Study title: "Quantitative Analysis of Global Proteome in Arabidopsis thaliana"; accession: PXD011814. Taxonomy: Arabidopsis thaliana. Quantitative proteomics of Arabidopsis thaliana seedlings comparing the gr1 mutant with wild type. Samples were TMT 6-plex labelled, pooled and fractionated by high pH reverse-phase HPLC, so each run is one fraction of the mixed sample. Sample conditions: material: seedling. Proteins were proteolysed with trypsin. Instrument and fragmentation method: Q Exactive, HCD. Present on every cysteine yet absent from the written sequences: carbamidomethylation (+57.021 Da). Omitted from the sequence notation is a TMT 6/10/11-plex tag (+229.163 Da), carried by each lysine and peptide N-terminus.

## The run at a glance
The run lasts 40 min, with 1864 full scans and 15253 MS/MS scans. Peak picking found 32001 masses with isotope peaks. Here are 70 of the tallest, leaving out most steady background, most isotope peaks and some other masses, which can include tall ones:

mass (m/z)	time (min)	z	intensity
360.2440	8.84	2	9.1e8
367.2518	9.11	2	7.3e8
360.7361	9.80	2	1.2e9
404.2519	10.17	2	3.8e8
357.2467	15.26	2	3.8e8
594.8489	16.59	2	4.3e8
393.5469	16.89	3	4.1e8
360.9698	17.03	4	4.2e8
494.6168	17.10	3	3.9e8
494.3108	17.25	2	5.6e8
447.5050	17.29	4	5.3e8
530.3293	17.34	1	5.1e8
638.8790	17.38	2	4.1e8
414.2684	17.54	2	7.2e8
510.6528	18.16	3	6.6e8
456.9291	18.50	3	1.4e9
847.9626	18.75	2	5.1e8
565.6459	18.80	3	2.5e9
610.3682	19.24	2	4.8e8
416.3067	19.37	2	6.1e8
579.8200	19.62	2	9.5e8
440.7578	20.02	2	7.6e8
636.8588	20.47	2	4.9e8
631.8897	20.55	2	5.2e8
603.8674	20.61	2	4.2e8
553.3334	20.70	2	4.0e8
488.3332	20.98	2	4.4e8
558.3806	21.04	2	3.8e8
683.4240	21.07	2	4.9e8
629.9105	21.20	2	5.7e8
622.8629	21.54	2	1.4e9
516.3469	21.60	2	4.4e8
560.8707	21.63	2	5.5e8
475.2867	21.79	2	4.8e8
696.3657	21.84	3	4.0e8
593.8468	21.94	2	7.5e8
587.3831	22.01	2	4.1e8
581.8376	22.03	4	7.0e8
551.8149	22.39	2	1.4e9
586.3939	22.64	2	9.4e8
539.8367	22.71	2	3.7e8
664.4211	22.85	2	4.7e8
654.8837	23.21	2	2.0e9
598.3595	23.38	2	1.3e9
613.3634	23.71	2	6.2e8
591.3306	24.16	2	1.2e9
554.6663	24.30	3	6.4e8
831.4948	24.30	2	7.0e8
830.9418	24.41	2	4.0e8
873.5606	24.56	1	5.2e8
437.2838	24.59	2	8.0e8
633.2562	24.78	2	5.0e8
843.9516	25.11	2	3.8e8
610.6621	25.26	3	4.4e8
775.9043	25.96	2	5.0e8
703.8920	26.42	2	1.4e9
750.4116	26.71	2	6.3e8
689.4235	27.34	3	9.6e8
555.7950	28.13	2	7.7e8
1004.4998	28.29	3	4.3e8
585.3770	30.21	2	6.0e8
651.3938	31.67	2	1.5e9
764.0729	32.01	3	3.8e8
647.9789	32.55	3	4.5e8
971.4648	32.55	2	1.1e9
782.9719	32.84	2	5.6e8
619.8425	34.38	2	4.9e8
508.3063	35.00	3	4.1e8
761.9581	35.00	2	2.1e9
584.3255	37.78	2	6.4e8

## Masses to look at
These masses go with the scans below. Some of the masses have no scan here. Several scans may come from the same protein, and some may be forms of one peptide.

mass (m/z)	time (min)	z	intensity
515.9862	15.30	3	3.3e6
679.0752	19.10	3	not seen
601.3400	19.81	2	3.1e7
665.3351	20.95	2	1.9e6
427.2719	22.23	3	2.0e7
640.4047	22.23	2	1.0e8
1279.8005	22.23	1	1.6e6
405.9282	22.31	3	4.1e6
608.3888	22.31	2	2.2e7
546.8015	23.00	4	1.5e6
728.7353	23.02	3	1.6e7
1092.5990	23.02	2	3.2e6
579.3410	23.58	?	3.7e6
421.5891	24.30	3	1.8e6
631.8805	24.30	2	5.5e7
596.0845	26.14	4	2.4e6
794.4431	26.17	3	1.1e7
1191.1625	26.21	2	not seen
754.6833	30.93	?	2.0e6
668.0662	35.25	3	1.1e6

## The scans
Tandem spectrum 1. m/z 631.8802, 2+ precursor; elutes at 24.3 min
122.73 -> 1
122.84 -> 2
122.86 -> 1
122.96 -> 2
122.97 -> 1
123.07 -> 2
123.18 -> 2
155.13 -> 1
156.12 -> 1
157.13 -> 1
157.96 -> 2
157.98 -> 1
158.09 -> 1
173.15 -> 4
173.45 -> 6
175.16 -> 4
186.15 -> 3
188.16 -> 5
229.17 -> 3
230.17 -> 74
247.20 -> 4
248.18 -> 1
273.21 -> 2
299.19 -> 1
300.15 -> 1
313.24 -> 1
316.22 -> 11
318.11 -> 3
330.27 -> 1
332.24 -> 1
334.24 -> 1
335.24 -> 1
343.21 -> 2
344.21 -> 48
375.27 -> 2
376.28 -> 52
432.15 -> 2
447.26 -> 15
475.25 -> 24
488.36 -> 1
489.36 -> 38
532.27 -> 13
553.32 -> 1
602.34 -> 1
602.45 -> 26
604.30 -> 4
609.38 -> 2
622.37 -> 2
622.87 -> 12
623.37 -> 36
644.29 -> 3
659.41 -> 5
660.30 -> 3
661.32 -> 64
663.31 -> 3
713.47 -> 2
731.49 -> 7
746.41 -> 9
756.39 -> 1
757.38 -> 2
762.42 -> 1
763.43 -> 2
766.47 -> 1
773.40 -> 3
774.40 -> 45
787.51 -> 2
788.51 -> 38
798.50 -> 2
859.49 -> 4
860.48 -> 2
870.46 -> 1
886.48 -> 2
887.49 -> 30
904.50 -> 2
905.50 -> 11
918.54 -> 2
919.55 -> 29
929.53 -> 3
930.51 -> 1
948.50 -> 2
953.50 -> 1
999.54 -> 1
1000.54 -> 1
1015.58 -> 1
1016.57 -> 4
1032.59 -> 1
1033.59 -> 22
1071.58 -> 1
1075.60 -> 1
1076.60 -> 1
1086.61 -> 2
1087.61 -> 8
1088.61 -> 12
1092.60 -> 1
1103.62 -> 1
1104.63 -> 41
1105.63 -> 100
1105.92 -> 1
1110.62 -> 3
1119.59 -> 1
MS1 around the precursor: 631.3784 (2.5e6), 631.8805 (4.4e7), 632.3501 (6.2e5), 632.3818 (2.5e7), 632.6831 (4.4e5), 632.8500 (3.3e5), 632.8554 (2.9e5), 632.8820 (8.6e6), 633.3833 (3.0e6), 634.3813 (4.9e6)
Top candidate: NMGEILK
Assignment confidence: confident
Competing matches: nothing close
From: Reactive Intermediate Deaminase A, chloroplastic (RIDA, Q94JQ4)
Explained peaks:
230.17	tag ion
661.32	b4
376.28	y1
344.21	b1
774.40	b5
788.51	y5
489.36	y2
623.37	prec-NH3^2
887.49	b6
919.55	y6
602.45	y3
475.25	b2
447.26	a2
532.27	b3
622.87	prec-H2O^2
316.22	a1
746.41	a5
731.49	y4
859.49	a6
644.29	b4-NH3
318.11	int(MGE)
757.38	b5-NH3
713.47	y4-H2O
870.46	b6-NH3
756.39	b5-H2O
300.15	int(GEI)

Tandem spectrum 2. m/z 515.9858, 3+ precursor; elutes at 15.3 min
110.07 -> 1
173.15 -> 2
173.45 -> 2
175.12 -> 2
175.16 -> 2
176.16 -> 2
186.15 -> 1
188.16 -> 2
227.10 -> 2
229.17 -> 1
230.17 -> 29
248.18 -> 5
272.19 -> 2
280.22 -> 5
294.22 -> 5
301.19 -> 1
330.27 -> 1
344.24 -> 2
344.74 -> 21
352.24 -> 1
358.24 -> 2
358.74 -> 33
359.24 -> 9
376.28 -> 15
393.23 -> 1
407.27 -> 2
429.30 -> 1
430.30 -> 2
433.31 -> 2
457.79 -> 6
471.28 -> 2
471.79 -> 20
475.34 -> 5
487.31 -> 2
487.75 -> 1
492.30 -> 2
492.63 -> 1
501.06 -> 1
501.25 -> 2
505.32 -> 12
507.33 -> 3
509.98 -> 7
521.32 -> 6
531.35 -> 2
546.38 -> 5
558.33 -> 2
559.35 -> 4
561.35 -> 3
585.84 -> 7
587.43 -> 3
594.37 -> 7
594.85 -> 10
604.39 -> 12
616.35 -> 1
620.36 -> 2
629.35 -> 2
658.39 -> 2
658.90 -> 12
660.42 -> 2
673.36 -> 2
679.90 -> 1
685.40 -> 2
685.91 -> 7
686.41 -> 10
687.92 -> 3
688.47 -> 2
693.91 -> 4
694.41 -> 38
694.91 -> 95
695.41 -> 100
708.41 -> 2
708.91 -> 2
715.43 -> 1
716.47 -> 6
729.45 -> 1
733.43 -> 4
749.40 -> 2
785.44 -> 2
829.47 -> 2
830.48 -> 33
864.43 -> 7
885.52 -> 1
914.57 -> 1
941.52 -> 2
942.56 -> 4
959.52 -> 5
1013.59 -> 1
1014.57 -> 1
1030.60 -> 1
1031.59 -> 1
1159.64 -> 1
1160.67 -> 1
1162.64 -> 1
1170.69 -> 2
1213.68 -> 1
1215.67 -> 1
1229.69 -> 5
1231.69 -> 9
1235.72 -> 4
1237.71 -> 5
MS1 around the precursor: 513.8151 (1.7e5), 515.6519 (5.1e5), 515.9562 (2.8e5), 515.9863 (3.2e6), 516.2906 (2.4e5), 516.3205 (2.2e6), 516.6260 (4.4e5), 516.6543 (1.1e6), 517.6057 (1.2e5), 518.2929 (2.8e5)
Top candidate: KEPEVEK
Assignment confidence: confident
Competing matches: nothing close
From: Hsp70-Hsp90 organizing protein 2 (HOP2, Q5XEP2)
Explained peaks:
358.74	b2^2
830.48	y5
230.17	tag ion
471.79	b4^2
376.28	y1
505.32	y2
604.39	y3
359.24	y1-NH3
585.84	b6^2
509.98	prec-H2O^3
521.32	b5^2
716.47	b2
294.22	b1^2
959.52	y6
733.43	y4
942.56	b4
1170.69	b6
407.27	b3^2
941.52	y6-H2O
487.31	y2-H2O
688.47	a2
715.43	y4-H2O
914.57	a4

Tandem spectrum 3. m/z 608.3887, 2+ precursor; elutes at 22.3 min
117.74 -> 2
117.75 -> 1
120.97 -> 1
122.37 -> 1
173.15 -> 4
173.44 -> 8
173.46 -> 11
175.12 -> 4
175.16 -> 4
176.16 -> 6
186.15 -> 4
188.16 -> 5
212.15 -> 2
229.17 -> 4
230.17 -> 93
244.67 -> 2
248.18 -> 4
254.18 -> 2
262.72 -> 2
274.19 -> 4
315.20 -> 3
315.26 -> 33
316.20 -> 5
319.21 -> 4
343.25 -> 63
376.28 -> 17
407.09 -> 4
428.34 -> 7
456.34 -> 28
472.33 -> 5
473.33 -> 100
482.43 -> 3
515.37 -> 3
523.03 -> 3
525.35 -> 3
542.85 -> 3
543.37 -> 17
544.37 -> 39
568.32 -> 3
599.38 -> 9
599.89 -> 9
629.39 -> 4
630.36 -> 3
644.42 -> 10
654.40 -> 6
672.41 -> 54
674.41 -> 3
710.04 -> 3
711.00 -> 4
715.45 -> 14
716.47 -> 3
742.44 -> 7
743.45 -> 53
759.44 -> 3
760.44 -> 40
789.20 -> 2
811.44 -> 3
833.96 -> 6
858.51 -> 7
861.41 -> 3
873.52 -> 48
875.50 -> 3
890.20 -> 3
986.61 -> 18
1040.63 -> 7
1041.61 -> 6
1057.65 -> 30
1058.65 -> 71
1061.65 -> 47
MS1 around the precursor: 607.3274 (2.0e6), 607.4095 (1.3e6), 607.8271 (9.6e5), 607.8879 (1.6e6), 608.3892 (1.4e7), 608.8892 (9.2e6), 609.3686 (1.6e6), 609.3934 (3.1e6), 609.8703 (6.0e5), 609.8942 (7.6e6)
Top candidate: LLSEAPK
Assignment confidence: confident
Competing matches: nothing close
From: Small ribosomal subunit protein eS25x (RPS25D, Q8GYL5)
Explained peaks:
473.33	y2
230.17	tag ion
343.25	b1
672.41	b4
743.45	b5
873.52	y6
760.44	y5
544.37	y3
315.26	a1
456.34	b2
543.37	b3
376.28	y1
715.45	a5
644.42	a4
599.89	prec-H2O^2 13C
599.38	prec-H2O^2
428.34	a2
654.40	b4-H2O
515.37	a3
525.35	b3-H2O

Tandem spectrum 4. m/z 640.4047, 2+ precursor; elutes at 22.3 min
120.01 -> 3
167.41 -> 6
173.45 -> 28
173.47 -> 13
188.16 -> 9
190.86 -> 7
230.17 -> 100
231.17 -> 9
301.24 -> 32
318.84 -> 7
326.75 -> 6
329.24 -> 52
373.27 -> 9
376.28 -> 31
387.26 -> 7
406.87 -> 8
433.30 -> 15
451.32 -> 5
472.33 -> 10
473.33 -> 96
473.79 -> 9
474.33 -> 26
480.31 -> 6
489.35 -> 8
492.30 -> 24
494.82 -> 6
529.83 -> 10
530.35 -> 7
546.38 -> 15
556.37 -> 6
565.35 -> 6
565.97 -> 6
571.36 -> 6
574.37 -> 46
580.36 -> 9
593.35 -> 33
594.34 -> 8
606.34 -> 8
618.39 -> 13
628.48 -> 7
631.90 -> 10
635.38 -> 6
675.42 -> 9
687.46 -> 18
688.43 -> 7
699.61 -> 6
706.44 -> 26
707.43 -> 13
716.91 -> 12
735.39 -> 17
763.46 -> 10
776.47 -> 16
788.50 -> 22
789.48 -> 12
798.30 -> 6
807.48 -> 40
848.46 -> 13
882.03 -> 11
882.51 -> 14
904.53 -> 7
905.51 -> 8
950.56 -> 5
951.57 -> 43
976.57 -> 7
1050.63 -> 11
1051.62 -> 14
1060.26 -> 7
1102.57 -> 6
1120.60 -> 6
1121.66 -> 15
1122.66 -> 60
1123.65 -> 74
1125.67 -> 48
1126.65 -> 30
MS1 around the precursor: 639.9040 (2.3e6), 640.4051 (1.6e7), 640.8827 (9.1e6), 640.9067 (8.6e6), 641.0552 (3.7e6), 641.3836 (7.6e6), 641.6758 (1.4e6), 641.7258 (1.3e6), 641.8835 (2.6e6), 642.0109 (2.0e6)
Top candidate: VYTITPK
Assignment confidence: confident
Competing matches: nothing close
From: Small ribosomal subunit protein uS12cz/uS12cy (rps12-A, P62126)
Explained peaks:
230.17	tag ion
473.33	y2
329.24	b1
574.37	y3
951.57	y6
807.48	b5
593.35	b3
301.24	a1
376.28	y1
706.44	b4
492.30	b2
788.50	y5
687.46	y4
789.48	b5-H2O
631.90	prec-NH3^2
904.53	b6
688.43	b4-H2O
556.37	y3-H2O
565.35	a3

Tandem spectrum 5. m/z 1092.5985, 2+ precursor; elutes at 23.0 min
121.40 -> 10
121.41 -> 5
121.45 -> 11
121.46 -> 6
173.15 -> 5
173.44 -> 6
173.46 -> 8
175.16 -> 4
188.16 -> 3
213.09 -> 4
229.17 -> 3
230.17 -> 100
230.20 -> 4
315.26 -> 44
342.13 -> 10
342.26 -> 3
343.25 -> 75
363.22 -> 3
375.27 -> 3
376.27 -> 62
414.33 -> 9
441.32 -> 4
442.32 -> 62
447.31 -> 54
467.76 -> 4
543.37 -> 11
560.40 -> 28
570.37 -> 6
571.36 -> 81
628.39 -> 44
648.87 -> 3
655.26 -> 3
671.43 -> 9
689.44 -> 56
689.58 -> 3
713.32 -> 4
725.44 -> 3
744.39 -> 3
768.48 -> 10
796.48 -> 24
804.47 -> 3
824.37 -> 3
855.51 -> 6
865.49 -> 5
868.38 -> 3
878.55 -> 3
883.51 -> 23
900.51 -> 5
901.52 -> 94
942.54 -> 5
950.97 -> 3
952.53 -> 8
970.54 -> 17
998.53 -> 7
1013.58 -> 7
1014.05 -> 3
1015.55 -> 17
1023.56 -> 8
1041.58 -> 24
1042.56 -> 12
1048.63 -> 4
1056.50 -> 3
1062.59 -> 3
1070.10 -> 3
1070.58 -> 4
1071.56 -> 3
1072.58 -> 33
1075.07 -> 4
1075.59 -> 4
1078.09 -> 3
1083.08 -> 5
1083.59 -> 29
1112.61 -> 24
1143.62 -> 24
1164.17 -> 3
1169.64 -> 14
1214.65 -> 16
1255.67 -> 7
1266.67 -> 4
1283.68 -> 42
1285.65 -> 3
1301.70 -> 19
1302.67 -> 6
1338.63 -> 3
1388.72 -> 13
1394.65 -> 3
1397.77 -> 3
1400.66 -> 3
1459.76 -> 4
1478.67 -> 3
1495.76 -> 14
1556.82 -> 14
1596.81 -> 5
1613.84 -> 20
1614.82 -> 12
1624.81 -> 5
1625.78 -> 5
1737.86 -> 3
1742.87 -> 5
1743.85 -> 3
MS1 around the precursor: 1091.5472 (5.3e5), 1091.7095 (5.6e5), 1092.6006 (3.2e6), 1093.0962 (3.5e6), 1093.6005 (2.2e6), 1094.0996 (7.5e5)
Top candidate: IVEGPASSAAGNPDEIAK
Assignment confidence: confident
Competing matches: nothing close
From: Pyrophosphate--fructose 6-phosphate 1-phosphotransferase subunit beta 1 (PFP-BETA1, Q8W4M5)
Explained peaks:
230.17	tag ion
901.52	y6
571.36	b3
343.25	b1
376.27	y1
442.32	b2
689.44	y4
447.31	y2
315.26	a1
628.39	b4
1283.68	b12
1072.58	y8
1083.59	prec-H2O^2
560.40	y3
796.48	b6
1041.58	b9
1143.62	y9
1112.61	b10
883.51	b7
1613.84	y15
1301.70	y11
1015.55	y7
970.54	b8
1214.65	y10
1169.64	b11
1495.76	b14
1556.82	y14
1388.72	y12
543.37	a3
342.13	int(PDE)
768.48	a6
671.43	y4-H2O
414.33	a2
952.53	b8-H2O
1023.56	b9-H2O
998.53	y7-NH3
1013.58	a9
855.51	a7
865.49	b7-H2O
1624.81	b15
1742.87	y16
1596.81	y15-NH3
1459.76	y13
213.09	int(PD)
725.44	b5
804.47	y5

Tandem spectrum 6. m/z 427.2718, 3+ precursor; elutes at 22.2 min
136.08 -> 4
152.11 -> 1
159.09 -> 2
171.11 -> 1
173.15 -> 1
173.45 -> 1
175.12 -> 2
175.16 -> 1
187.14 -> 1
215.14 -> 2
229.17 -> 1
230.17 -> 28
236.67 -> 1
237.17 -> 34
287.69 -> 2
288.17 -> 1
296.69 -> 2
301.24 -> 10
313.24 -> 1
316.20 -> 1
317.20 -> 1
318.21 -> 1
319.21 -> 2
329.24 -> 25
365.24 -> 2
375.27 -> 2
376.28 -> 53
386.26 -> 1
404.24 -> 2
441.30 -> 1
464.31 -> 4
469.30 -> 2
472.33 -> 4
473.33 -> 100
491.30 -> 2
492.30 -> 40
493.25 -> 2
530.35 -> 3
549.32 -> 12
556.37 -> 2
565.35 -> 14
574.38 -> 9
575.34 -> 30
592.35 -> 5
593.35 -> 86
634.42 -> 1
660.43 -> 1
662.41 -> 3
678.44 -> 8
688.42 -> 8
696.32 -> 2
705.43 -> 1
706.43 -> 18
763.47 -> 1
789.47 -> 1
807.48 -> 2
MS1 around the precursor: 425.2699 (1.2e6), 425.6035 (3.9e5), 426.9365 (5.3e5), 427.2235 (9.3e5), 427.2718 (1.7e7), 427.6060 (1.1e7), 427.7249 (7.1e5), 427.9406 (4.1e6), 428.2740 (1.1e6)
The same neutral mass as scan 4, at another charge and at about the same time. Shared peaks include that scan's b1, b2, b3, b4, b5, y1, y2 and y3.
Top candidate: VYTITPK
Assignment confidence: confident
Competing matches: nothing close
From: Small ribosomal subunit protein uS12cz/uS12cy (rps12-A, P62126)
Explained peaks:
473.33	y2
593.35	b3
376.28	y1
492.30	b2
237.17	y2^2
575.34	b3-H2O
230.17	tag ion
329.24	b1
706.43	b4
565.35	a3
301.24	a1
574.38	y3
678.44	a4
688.42	b4-H2O
464.31	a2
136.08	imm. Y
556.37	y3-H2O
287.69	y3^2
807.48	b5
215.14	int(TI)
187.14	int(TI-CO)
789.47	b5-H2O

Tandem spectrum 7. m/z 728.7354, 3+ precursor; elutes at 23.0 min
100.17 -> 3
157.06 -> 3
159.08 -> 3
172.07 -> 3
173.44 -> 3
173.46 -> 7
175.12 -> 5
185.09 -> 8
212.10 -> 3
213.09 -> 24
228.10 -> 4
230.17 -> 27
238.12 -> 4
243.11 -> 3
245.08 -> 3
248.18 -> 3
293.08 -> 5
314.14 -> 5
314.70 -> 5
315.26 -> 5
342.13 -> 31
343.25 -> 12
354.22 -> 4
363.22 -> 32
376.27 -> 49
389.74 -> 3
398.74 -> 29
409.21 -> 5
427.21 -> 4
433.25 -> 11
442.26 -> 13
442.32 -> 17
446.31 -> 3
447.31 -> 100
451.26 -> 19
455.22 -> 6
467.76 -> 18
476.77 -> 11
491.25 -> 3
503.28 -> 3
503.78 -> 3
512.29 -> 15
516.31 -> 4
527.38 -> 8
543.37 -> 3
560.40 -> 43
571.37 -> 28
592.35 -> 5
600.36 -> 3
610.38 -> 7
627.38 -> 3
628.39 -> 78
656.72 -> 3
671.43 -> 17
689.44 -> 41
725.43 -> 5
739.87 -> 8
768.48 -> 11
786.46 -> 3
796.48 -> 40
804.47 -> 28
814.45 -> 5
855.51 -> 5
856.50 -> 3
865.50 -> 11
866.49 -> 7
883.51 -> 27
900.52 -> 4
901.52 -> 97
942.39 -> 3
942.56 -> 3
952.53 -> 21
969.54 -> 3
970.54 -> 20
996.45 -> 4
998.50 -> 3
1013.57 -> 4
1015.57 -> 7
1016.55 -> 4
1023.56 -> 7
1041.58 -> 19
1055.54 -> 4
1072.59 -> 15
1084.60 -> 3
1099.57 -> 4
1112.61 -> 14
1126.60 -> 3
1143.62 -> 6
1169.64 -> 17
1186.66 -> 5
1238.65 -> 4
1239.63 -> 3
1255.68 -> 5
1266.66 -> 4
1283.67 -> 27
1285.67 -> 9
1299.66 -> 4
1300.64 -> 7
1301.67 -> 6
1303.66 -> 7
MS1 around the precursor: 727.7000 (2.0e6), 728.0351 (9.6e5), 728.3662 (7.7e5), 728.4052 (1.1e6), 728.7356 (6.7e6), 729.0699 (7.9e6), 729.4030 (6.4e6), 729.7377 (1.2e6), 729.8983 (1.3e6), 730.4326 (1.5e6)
The same neutral mass as scan 5, at another charge and at about the same time. The peaks in common include scan 5's y1, y2, y3, y4, y5, y6, y8 and y9.
Top candidate: IVEGPASSAAGNPDEIAK
Assignment confidence: confident
Competing matches: nothing close
From: Pyrophosphate--fructose 6-phosphate 1-phosphotransferase subunit beta 1 (PFP-BETA1, Q8W4M5)
Explained peaks:
447.31	y2
901.52	y6
628.39	b4
376.27	y1
560.40	y3
689.44	y4
796.48	b6
342.13	int(PDE)
804.47	y5
571.37	b3
230.17	tag ion
1283.67	b12
883.51	b7
213.09	int(PD)
952.53	b8-H2O
970.54	b8
1041.58	b9
451.26	y6^2
442.32	b2
1169.64	b11
671.43	y4-H2O
1072.59	y8
1112.61	b10
442.26	y6-H2O^2
343.25	b1
865.50	b7-H2O
768.48	a6
185.09	int(PD-CO)
610.38	b4-H2O
1023.56	b9-H2O
455.22	int(PDEI)
1143.62	y9
855.51	a7
315.26	a1
1255.68	a12
725.43	b5
1266.66	b12-NH3
243.11	int(AGN)
543.37	a3
786.46	y5-H2O
1126.60	y9-NH3
159.08	int(AS)
212.10	int(NP)
172.07	int(GN)
245.08	int(DE)

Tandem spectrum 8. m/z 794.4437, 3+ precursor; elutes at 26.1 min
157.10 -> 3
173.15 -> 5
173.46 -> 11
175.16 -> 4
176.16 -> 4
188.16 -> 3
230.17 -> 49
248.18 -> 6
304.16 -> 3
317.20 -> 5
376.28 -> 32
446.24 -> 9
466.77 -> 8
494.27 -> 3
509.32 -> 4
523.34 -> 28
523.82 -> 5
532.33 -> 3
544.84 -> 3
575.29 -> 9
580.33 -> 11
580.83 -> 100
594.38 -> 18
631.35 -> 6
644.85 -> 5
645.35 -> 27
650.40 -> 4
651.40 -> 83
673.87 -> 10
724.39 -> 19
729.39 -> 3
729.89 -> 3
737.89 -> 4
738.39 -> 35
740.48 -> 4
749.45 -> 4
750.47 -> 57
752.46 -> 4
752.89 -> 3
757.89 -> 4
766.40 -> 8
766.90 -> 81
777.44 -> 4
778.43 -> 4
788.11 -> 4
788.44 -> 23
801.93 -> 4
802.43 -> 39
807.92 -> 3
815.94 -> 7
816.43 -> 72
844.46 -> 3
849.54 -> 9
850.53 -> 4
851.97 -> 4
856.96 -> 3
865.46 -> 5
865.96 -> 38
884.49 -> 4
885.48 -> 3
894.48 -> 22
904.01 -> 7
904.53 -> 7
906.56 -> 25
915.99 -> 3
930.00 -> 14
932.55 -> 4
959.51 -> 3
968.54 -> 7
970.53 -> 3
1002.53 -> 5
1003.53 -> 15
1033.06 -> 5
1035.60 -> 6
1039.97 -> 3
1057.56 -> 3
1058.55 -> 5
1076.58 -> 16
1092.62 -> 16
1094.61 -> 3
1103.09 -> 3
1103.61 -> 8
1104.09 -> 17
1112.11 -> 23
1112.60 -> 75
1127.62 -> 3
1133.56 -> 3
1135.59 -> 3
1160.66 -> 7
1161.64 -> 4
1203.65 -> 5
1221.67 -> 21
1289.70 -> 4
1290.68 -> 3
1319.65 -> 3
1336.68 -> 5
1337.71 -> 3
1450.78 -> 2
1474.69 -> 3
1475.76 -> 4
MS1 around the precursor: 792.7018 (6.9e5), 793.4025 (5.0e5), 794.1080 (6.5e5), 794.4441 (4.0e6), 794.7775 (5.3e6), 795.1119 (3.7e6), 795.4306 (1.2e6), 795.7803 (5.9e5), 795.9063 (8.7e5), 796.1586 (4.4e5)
Top candidate: SEEKLDEGEGVVGAFK
Assignment confidence: confident
Competing matches: nothing close
From: Photosystem II D1 precursor processing protein PSB27-H2, chloroplastic (PSB27-2, Q9ZVZ9)
Explained peaks:
580.83	b6^2
651.40	y4
766.90	b10^2
816.43	b11^2
750.47	y5
230.17	tag ion
865.96	b12^2
738.39	b9^2
376.28	y1
523.34	y2
645.35	b7^2
906.56	y7
788.44	prec-H2O^3
894.48	b13^2
1221.67	y10
594.38	y3
1092.62	y9
1003.53	b15^2
930.00	b14^2
673.87	b8^2
446.24	b2
849.54	y6
575.29	b3
466.77	b4^2
968.54	y14^2
1160.66	b6
1035.60	y8
1033.06	y15^2
1336.68	y11
1203.65	y10-H2O
317.20	b1
1289.70	b7
757.89	b10-H2O^2
1475.76	b9
932.55	b4
729.89	b9-H2O^2 13C
807.92	b11-NH3^2
885.48	b13-H2O^2
157.10	int(GV)
856.96	b12-H2O^2
729.39	b9-H2O^2

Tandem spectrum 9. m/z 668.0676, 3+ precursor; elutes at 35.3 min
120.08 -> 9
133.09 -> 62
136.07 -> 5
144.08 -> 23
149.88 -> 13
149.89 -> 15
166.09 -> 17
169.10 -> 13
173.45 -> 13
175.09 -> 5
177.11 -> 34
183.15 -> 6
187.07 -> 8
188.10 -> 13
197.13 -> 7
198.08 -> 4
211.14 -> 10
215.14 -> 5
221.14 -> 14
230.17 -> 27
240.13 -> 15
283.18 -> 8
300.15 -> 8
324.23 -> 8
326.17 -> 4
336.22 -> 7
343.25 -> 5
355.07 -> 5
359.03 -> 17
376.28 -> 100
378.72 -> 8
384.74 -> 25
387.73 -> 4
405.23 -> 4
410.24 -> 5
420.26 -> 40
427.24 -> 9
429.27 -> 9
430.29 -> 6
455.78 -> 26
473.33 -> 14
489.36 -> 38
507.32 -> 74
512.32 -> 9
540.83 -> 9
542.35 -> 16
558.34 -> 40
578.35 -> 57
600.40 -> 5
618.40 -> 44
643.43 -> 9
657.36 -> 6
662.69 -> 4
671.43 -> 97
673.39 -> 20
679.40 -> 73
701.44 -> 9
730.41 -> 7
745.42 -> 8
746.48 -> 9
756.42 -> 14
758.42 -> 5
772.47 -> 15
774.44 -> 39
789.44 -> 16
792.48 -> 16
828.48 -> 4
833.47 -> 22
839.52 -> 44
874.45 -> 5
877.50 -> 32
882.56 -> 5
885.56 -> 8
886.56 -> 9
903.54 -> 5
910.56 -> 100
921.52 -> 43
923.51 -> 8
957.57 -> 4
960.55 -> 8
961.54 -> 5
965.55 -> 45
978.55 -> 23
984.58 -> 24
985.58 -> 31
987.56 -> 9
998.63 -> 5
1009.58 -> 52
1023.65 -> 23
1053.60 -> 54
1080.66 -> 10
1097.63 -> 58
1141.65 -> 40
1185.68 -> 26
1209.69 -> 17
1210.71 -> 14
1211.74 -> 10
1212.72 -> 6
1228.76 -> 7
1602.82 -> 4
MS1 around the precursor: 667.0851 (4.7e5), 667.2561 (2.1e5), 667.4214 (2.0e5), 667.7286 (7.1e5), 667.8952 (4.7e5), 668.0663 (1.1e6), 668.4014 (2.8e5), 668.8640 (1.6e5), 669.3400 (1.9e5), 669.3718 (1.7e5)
Top candidate: LSQLPAAIGELTAMK via the M+1 peak
Assignment confidence: confident
Competing matches: nothing close
From: Leucine-rich repeat protein contains similarity to elicitor-inducible receptor EIR (Q9LUQ2)
Explained peaks:
376.28	y1
910.56	b7
671.43	b4
507.32	y2
679.40	y4
578.35	y3
839.52	b6
921.52	y6
558.34	b3
230.17	tag ion
978.55	y7
1023.65	b8
792.48	y5
240.13	int(PAA)
1080.66	b9
643.43	a4
300.15	int(IGE)
430.29	b2
882.56	a7
343.25	b1
410.24	int(QLPA)

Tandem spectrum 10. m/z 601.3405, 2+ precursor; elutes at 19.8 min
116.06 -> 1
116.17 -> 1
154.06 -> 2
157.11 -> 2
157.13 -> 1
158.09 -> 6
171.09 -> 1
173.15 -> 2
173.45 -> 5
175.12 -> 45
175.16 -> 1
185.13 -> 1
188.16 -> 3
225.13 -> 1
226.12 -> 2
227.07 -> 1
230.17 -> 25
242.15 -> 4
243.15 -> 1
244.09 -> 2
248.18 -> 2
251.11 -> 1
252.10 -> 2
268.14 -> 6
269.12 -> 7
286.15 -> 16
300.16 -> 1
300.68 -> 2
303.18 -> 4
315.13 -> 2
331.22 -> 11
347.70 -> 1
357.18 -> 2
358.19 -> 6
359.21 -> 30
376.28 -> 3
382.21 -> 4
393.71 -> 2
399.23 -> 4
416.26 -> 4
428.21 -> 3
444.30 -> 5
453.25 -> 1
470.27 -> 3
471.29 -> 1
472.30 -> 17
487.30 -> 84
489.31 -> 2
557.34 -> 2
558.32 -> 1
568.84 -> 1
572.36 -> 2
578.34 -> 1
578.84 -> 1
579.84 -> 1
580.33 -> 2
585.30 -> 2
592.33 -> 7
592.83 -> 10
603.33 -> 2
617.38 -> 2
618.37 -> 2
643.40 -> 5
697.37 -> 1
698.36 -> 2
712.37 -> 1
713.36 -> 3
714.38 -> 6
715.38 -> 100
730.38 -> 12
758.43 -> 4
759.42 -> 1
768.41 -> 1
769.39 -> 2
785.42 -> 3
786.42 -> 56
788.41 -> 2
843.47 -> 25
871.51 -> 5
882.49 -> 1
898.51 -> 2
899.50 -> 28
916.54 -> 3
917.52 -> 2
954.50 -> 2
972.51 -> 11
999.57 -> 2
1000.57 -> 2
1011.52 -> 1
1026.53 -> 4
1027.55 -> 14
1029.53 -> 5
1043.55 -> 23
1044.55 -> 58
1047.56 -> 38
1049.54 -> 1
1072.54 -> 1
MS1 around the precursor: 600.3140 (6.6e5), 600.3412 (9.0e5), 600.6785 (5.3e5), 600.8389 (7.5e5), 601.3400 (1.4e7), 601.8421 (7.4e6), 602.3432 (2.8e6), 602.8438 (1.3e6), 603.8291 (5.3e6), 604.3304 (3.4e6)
Top candidate: EIQDALQR
Assignment confidence: confident
Competing matches: nothing close
From: V-type proton ATPase subunit a3 (VHA-a3, Q8W4S4)
Explained peaks:
715.38	b4
487.30	y4
786.42	b5
175.12	y1
359.21	b1
899.50	b6
843.47	y7
230.17	tag ion
472.30	b2
286.15	y2-NH3
730.38	y6
331.22	a1
592.83	prec-NH3^2
592.33	prec-H2O^2
158.09	y1-NH3
871.51	a6
444.30	a2
303.18	y2
242.15	int(IQ)
399.23	y3-NH3
758.43	a5
416.26	y3
470.27	y4-NH3
428.21	int(IQDA)
713.36	y6-NH3
244.09	int(QD)
572.36	a3
769.39	b5-NH3
585.30	y5-NH3
315.13	int(QDA)
357.18	int(IQD)
698.36	b4-NH3
157.11	y1-H2O
157.13	int(AL-CO)
712.37	y6-H2O
185.13	int(AL)
697.37	b4-H2O
768.41	b5-H2O
300.16	int(DAL)

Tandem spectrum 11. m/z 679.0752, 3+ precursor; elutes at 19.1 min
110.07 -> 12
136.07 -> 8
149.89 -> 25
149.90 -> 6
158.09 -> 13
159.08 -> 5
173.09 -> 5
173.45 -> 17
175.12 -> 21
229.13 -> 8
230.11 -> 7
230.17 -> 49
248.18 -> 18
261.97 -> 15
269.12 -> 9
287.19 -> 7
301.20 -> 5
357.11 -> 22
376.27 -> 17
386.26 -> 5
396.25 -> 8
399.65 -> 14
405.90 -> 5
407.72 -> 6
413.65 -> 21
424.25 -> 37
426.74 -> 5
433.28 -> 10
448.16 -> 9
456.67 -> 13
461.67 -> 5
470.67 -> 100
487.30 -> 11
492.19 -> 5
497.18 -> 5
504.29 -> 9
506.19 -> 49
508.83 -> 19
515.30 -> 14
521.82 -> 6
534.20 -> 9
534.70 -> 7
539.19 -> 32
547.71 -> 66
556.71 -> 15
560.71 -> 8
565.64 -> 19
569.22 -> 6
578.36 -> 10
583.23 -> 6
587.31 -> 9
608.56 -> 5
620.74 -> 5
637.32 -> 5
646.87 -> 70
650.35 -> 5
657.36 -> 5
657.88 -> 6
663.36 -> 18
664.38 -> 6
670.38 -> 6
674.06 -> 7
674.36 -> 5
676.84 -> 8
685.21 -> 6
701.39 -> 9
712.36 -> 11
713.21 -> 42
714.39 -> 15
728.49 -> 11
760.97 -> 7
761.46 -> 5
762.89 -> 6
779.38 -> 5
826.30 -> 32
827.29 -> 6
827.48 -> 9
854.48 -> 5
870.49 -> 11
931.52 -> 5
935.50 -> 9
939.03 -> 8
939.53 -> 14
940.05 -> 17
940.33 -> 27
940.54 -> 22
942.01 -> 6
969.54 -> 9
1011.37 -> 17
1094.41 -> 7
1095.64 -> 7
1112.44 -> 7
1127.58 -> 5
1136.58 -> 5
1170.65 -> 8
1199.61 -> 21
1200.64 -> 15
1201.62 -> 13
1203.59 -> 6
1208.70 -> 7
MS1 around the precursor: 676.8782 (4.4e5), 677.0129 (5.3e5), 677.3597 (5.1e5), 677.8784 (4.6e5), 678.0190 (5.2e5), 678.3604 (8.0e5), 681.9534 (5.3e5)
Top candidate: VADAQIITEHPVKR
Assignment confidence: fairly confident
Competing matches: nothing close
From: Pyrophosphate--fructose 6-phosphate 1-phosphotransferase subunit alpha 2 (PFP-ALPHA2, Q9C9K3)
Explained peaks:
230.17	tag ion
175.12	y1
714.39	b5
515.30	b3
158.09	y1-NH3
110.07	imm. H
728.49	y4
487.30	a3
433.28	y5^2
827.48	b6
1170.65	b9
1095.64	y7

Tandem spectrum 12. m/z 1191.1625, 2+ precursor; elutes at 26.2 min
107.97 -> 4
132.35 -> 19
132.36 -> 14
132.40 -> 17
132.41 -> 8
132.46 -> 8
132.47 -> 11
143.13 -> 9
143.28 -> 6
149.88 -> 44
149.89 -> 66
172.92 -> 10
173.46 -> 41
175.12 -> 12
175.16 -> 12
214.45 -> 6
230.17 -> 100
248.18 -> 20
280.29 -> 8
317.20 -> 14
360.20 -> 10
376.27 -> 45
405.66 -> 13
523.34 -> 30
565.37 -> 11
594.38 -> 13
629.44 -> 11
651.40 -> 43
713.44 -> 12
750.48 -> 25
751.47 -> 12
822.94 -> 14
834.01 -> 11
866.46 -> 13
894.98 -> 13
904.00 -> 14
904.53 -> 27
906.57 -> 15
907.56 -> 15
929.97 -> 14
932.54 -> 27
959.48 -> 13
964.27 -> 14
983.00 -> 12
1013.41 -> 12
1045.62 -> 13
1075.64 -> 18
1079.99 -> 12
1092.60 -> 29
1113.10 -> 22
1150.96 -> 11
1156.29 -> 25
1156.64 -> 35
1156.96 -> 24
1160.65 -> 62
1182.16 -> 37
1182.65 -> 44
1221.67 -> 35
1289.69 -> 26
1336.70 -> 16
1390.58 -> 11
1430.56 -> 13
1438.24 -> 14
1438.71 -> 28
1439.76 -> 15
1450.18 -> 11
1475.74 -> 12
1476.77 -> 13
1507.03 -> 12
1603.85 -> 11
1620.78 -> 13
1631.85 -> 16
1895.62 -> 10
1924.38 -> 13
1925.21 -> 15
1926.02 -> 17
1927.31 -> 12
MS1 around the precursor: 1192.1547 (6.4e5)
Same neutral mass as scan 8, at another charge and at about the same time. Recurring here: that scan's y1, y2, y3, y4, y5, y7, y10 and y11.
Top candidate: SEEKLDEGEGVVGAFK
Assignment confidence: confident
Competing matches: nothing close
From: Photosystem II D1 precursor processing protein PSB27-H2, chloroplastic (PSB27-2, Q9ZVZ9)
Explained peaks:
230.17	tag ion
1160.65	b6
376.27	y1
1182.65	prec-NH3^2
651.40	y4
1182.16	prec-H2O^2
1221.67	y10
523.34	y2
932.54	b4
1289.69	b7
750.48	y5
1336.70	y11
1631.85	b11
907.56	y7 13C
906.57	y7
317.20	b1
1045.62	b5
594.38	y3
1475.74	b9
1603.85	a11

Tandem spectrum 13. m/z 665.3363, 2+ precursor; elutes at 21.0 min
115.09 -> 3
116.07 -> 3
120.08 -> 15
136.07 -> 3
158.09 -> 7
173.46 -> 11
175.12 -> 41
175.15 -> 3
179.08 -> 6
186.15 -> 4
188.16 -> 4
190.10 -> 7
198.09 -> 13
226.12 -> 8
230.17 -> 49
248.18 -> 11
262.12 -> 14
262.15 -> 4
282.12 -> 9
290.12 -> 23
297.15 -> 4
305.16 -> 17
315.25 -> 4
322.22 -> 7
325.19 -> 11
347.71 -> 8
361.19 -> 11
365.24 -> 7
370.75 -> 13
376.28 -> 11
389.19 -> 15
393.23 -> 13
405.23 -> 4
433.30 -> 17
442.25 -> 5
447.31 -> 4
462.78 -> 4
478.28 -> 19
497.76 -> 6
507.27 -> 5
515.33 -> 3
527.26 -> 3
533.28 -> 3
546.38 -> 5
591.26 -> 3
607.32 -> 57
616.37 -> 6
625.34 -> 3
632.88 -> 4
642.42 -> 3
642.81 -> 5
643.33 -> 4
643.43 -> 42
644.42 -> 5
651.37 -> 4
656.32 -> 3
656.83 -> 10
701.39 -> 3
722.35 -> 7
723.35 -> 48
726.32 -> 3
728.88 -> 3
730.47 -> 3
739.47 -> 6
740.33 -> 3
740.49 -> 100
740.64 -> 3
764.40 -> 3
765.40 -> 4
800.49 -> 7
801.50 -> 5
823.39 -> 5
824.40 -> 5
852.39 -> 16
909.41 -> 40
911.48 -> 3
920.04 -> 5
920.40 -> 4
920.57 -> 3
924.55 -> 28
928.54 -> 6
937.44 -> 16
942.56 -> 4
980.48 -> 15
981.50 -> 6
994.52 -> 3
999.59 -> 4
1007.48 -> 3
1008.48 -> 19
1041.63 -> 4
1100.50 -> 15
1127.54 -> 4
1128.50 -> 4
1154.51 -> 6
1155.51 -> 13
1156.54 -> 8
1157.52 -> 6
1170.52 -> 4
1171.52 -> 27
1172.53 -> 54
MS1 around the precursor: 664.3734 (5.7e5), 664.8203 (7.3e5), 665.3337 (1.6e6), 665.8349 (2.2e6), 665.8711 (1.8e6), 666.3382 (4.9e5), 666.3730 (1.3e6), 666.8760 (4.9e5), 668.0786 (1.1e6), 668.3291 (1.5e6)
Top candidate: YNTDEGVFR
Assignment confidence: confident
Competing matches: nothing close
From: THO complex subunit 3 (THO3, Q9FKT5)
Explained peaks:
607.32	y5
230.17	tag ion
723.35	b4
175.12	y1
909.41	b6
478.28	y4
1008.48	b7
305.16	y2-NH3
852.39	b5
937.44	y8
120.08	imm. F
393.23	b1
656.83	prec-NH3^2
722.35	y6
158.09	y1-NH3
365.24	a1
824.40	a5
823.39	y7
507.27	b2
920.40	y8-NH3
136.07	imm. Y

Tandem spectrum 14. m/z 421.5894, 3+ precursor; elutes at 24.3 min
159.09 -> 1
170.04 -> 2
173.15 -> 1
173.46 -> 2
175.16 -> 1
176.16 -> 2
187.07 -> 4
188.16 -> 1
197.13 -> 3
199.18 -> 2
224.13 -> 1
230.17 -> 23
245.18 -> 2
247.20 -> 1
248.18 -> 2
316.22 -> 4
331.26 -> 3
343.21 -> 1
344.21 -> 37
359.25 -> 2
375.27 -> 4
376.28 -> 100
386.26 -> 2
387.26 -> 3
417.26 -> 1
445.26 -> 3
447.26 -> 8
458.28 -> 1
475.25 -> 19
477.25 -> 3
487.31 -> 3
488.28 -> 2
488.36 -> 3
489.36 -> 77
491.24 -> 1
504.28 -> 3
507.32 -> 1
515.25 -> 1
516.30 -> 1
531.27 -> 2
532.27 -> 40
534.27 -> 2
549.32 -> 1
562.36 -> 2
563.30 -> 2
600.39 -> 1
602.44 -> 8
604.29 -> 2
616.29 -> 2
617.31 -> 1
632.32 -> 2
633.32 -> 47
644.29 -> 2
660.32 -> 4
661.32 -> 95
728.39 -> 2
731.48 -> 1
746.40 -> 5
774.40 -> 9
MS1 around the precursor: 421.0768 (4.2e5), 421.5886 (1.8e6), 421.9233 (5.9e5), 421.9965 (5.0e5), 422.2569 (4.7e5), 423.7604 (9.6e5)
Same neutral mass as scan 1, at another charge and at about the same time. Recurring here: scan 1's b2, b3, b4, b5, y1, y2, y3 and y4.
Top candidate: NMGEILK
Assignment confidence: confident
Competing matches: nothing close
From: Reactive Intermediate Deaminase A, chloroplastic (RIDA, Q94JQ4)
Explained peaks:
376.28	y1
661.32	b4
489.36	y2
633.32	a4
532.27	b3
344.21	b1
230.17	tag ion
475.25	b2
774.40	b5
447.26	a2
602.44	y3
746.40	a5
316.22	a1
187.07	int(GE)
504.28	a3
359.25	y1-NH3
245.18	y2^2
644.29	b4-NH3
731.48	y4
515.25	b3-NH3

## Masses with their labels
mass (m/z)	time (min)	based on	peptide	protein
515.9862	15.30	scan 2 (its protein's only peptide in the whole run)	KEPEVEK	HOP2 (rests on one peptide)
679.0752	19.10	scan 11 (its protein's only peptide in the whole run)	VADAQIITEHPVKR	PFP-ALPHA2 (rests on one peptide)
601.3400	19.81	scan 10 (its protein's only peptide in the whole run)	EIQDALQR	VHA-a3 (rests on one peptide)
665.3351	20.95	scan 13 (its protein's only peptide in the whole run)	YNTDEGVFR	THO3 (rests on one peptide)
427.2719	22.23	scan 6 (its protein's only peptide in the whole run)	VYTITPK	rps12-A (rests on one peptide)
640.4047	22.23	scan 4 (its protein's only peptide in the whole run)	VYTITPK	rps12-A (rests on one peptide)
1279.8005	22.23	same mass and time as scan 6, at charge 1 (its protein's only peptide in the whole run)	VYTITPK	rps12-A (rests on one peptide)
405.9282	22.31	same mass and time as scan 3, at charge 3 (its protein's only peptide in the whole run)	LLSEAPK	RPS25D (rests on one peptide)
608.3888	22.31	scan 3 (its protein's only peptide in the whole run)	LLSEAPK	RPS25D (rests on one peptide)
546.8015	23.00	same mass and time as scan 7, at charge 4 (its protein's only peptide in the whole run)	IVEGPASSAAGNPDEIAK	PFP-BETA1 (rests on one peptide)
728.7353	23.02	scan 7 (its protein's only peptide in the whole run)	IVEGPASSAAGNPDEIAK	PFP-BETA1 (rests on one peptide)
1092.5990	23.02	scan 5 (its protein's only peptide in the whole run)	IVEGPASSAAGNPDEIAK	PFP-BETA1 (rests on one peptide)
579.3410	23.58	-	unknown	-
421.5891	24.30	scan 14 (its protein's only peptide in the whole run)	NMGEILK	RIDA (rests on one peptide)
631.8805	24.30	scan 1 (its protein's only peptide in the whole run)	NMGEILK	RIDA (rests on one peptide)
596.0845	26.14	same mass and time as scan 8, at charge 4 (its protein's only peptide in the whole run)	SEEKLDEGEGVVGAFK	PSB27-2 (rests on one peptide)
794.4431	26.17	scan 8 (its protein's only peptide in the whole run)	SEEKLDEGEGVVGAFK	PSB27-2 (rests on one peptide)
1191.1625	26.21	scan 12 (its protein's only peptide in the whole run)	SEEKLDEGEGVVGAFK	PSB27-2 (rests on one peptide)
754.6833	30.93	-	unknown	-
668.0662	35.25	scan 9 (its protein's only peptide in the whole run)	LSQLPAAIGELTAMK via the M+1 peak	Leucine-rich repeat protein contains similarity to elicitor-inducible receptor EIR (Q9LUQ2) (rests on one peptide)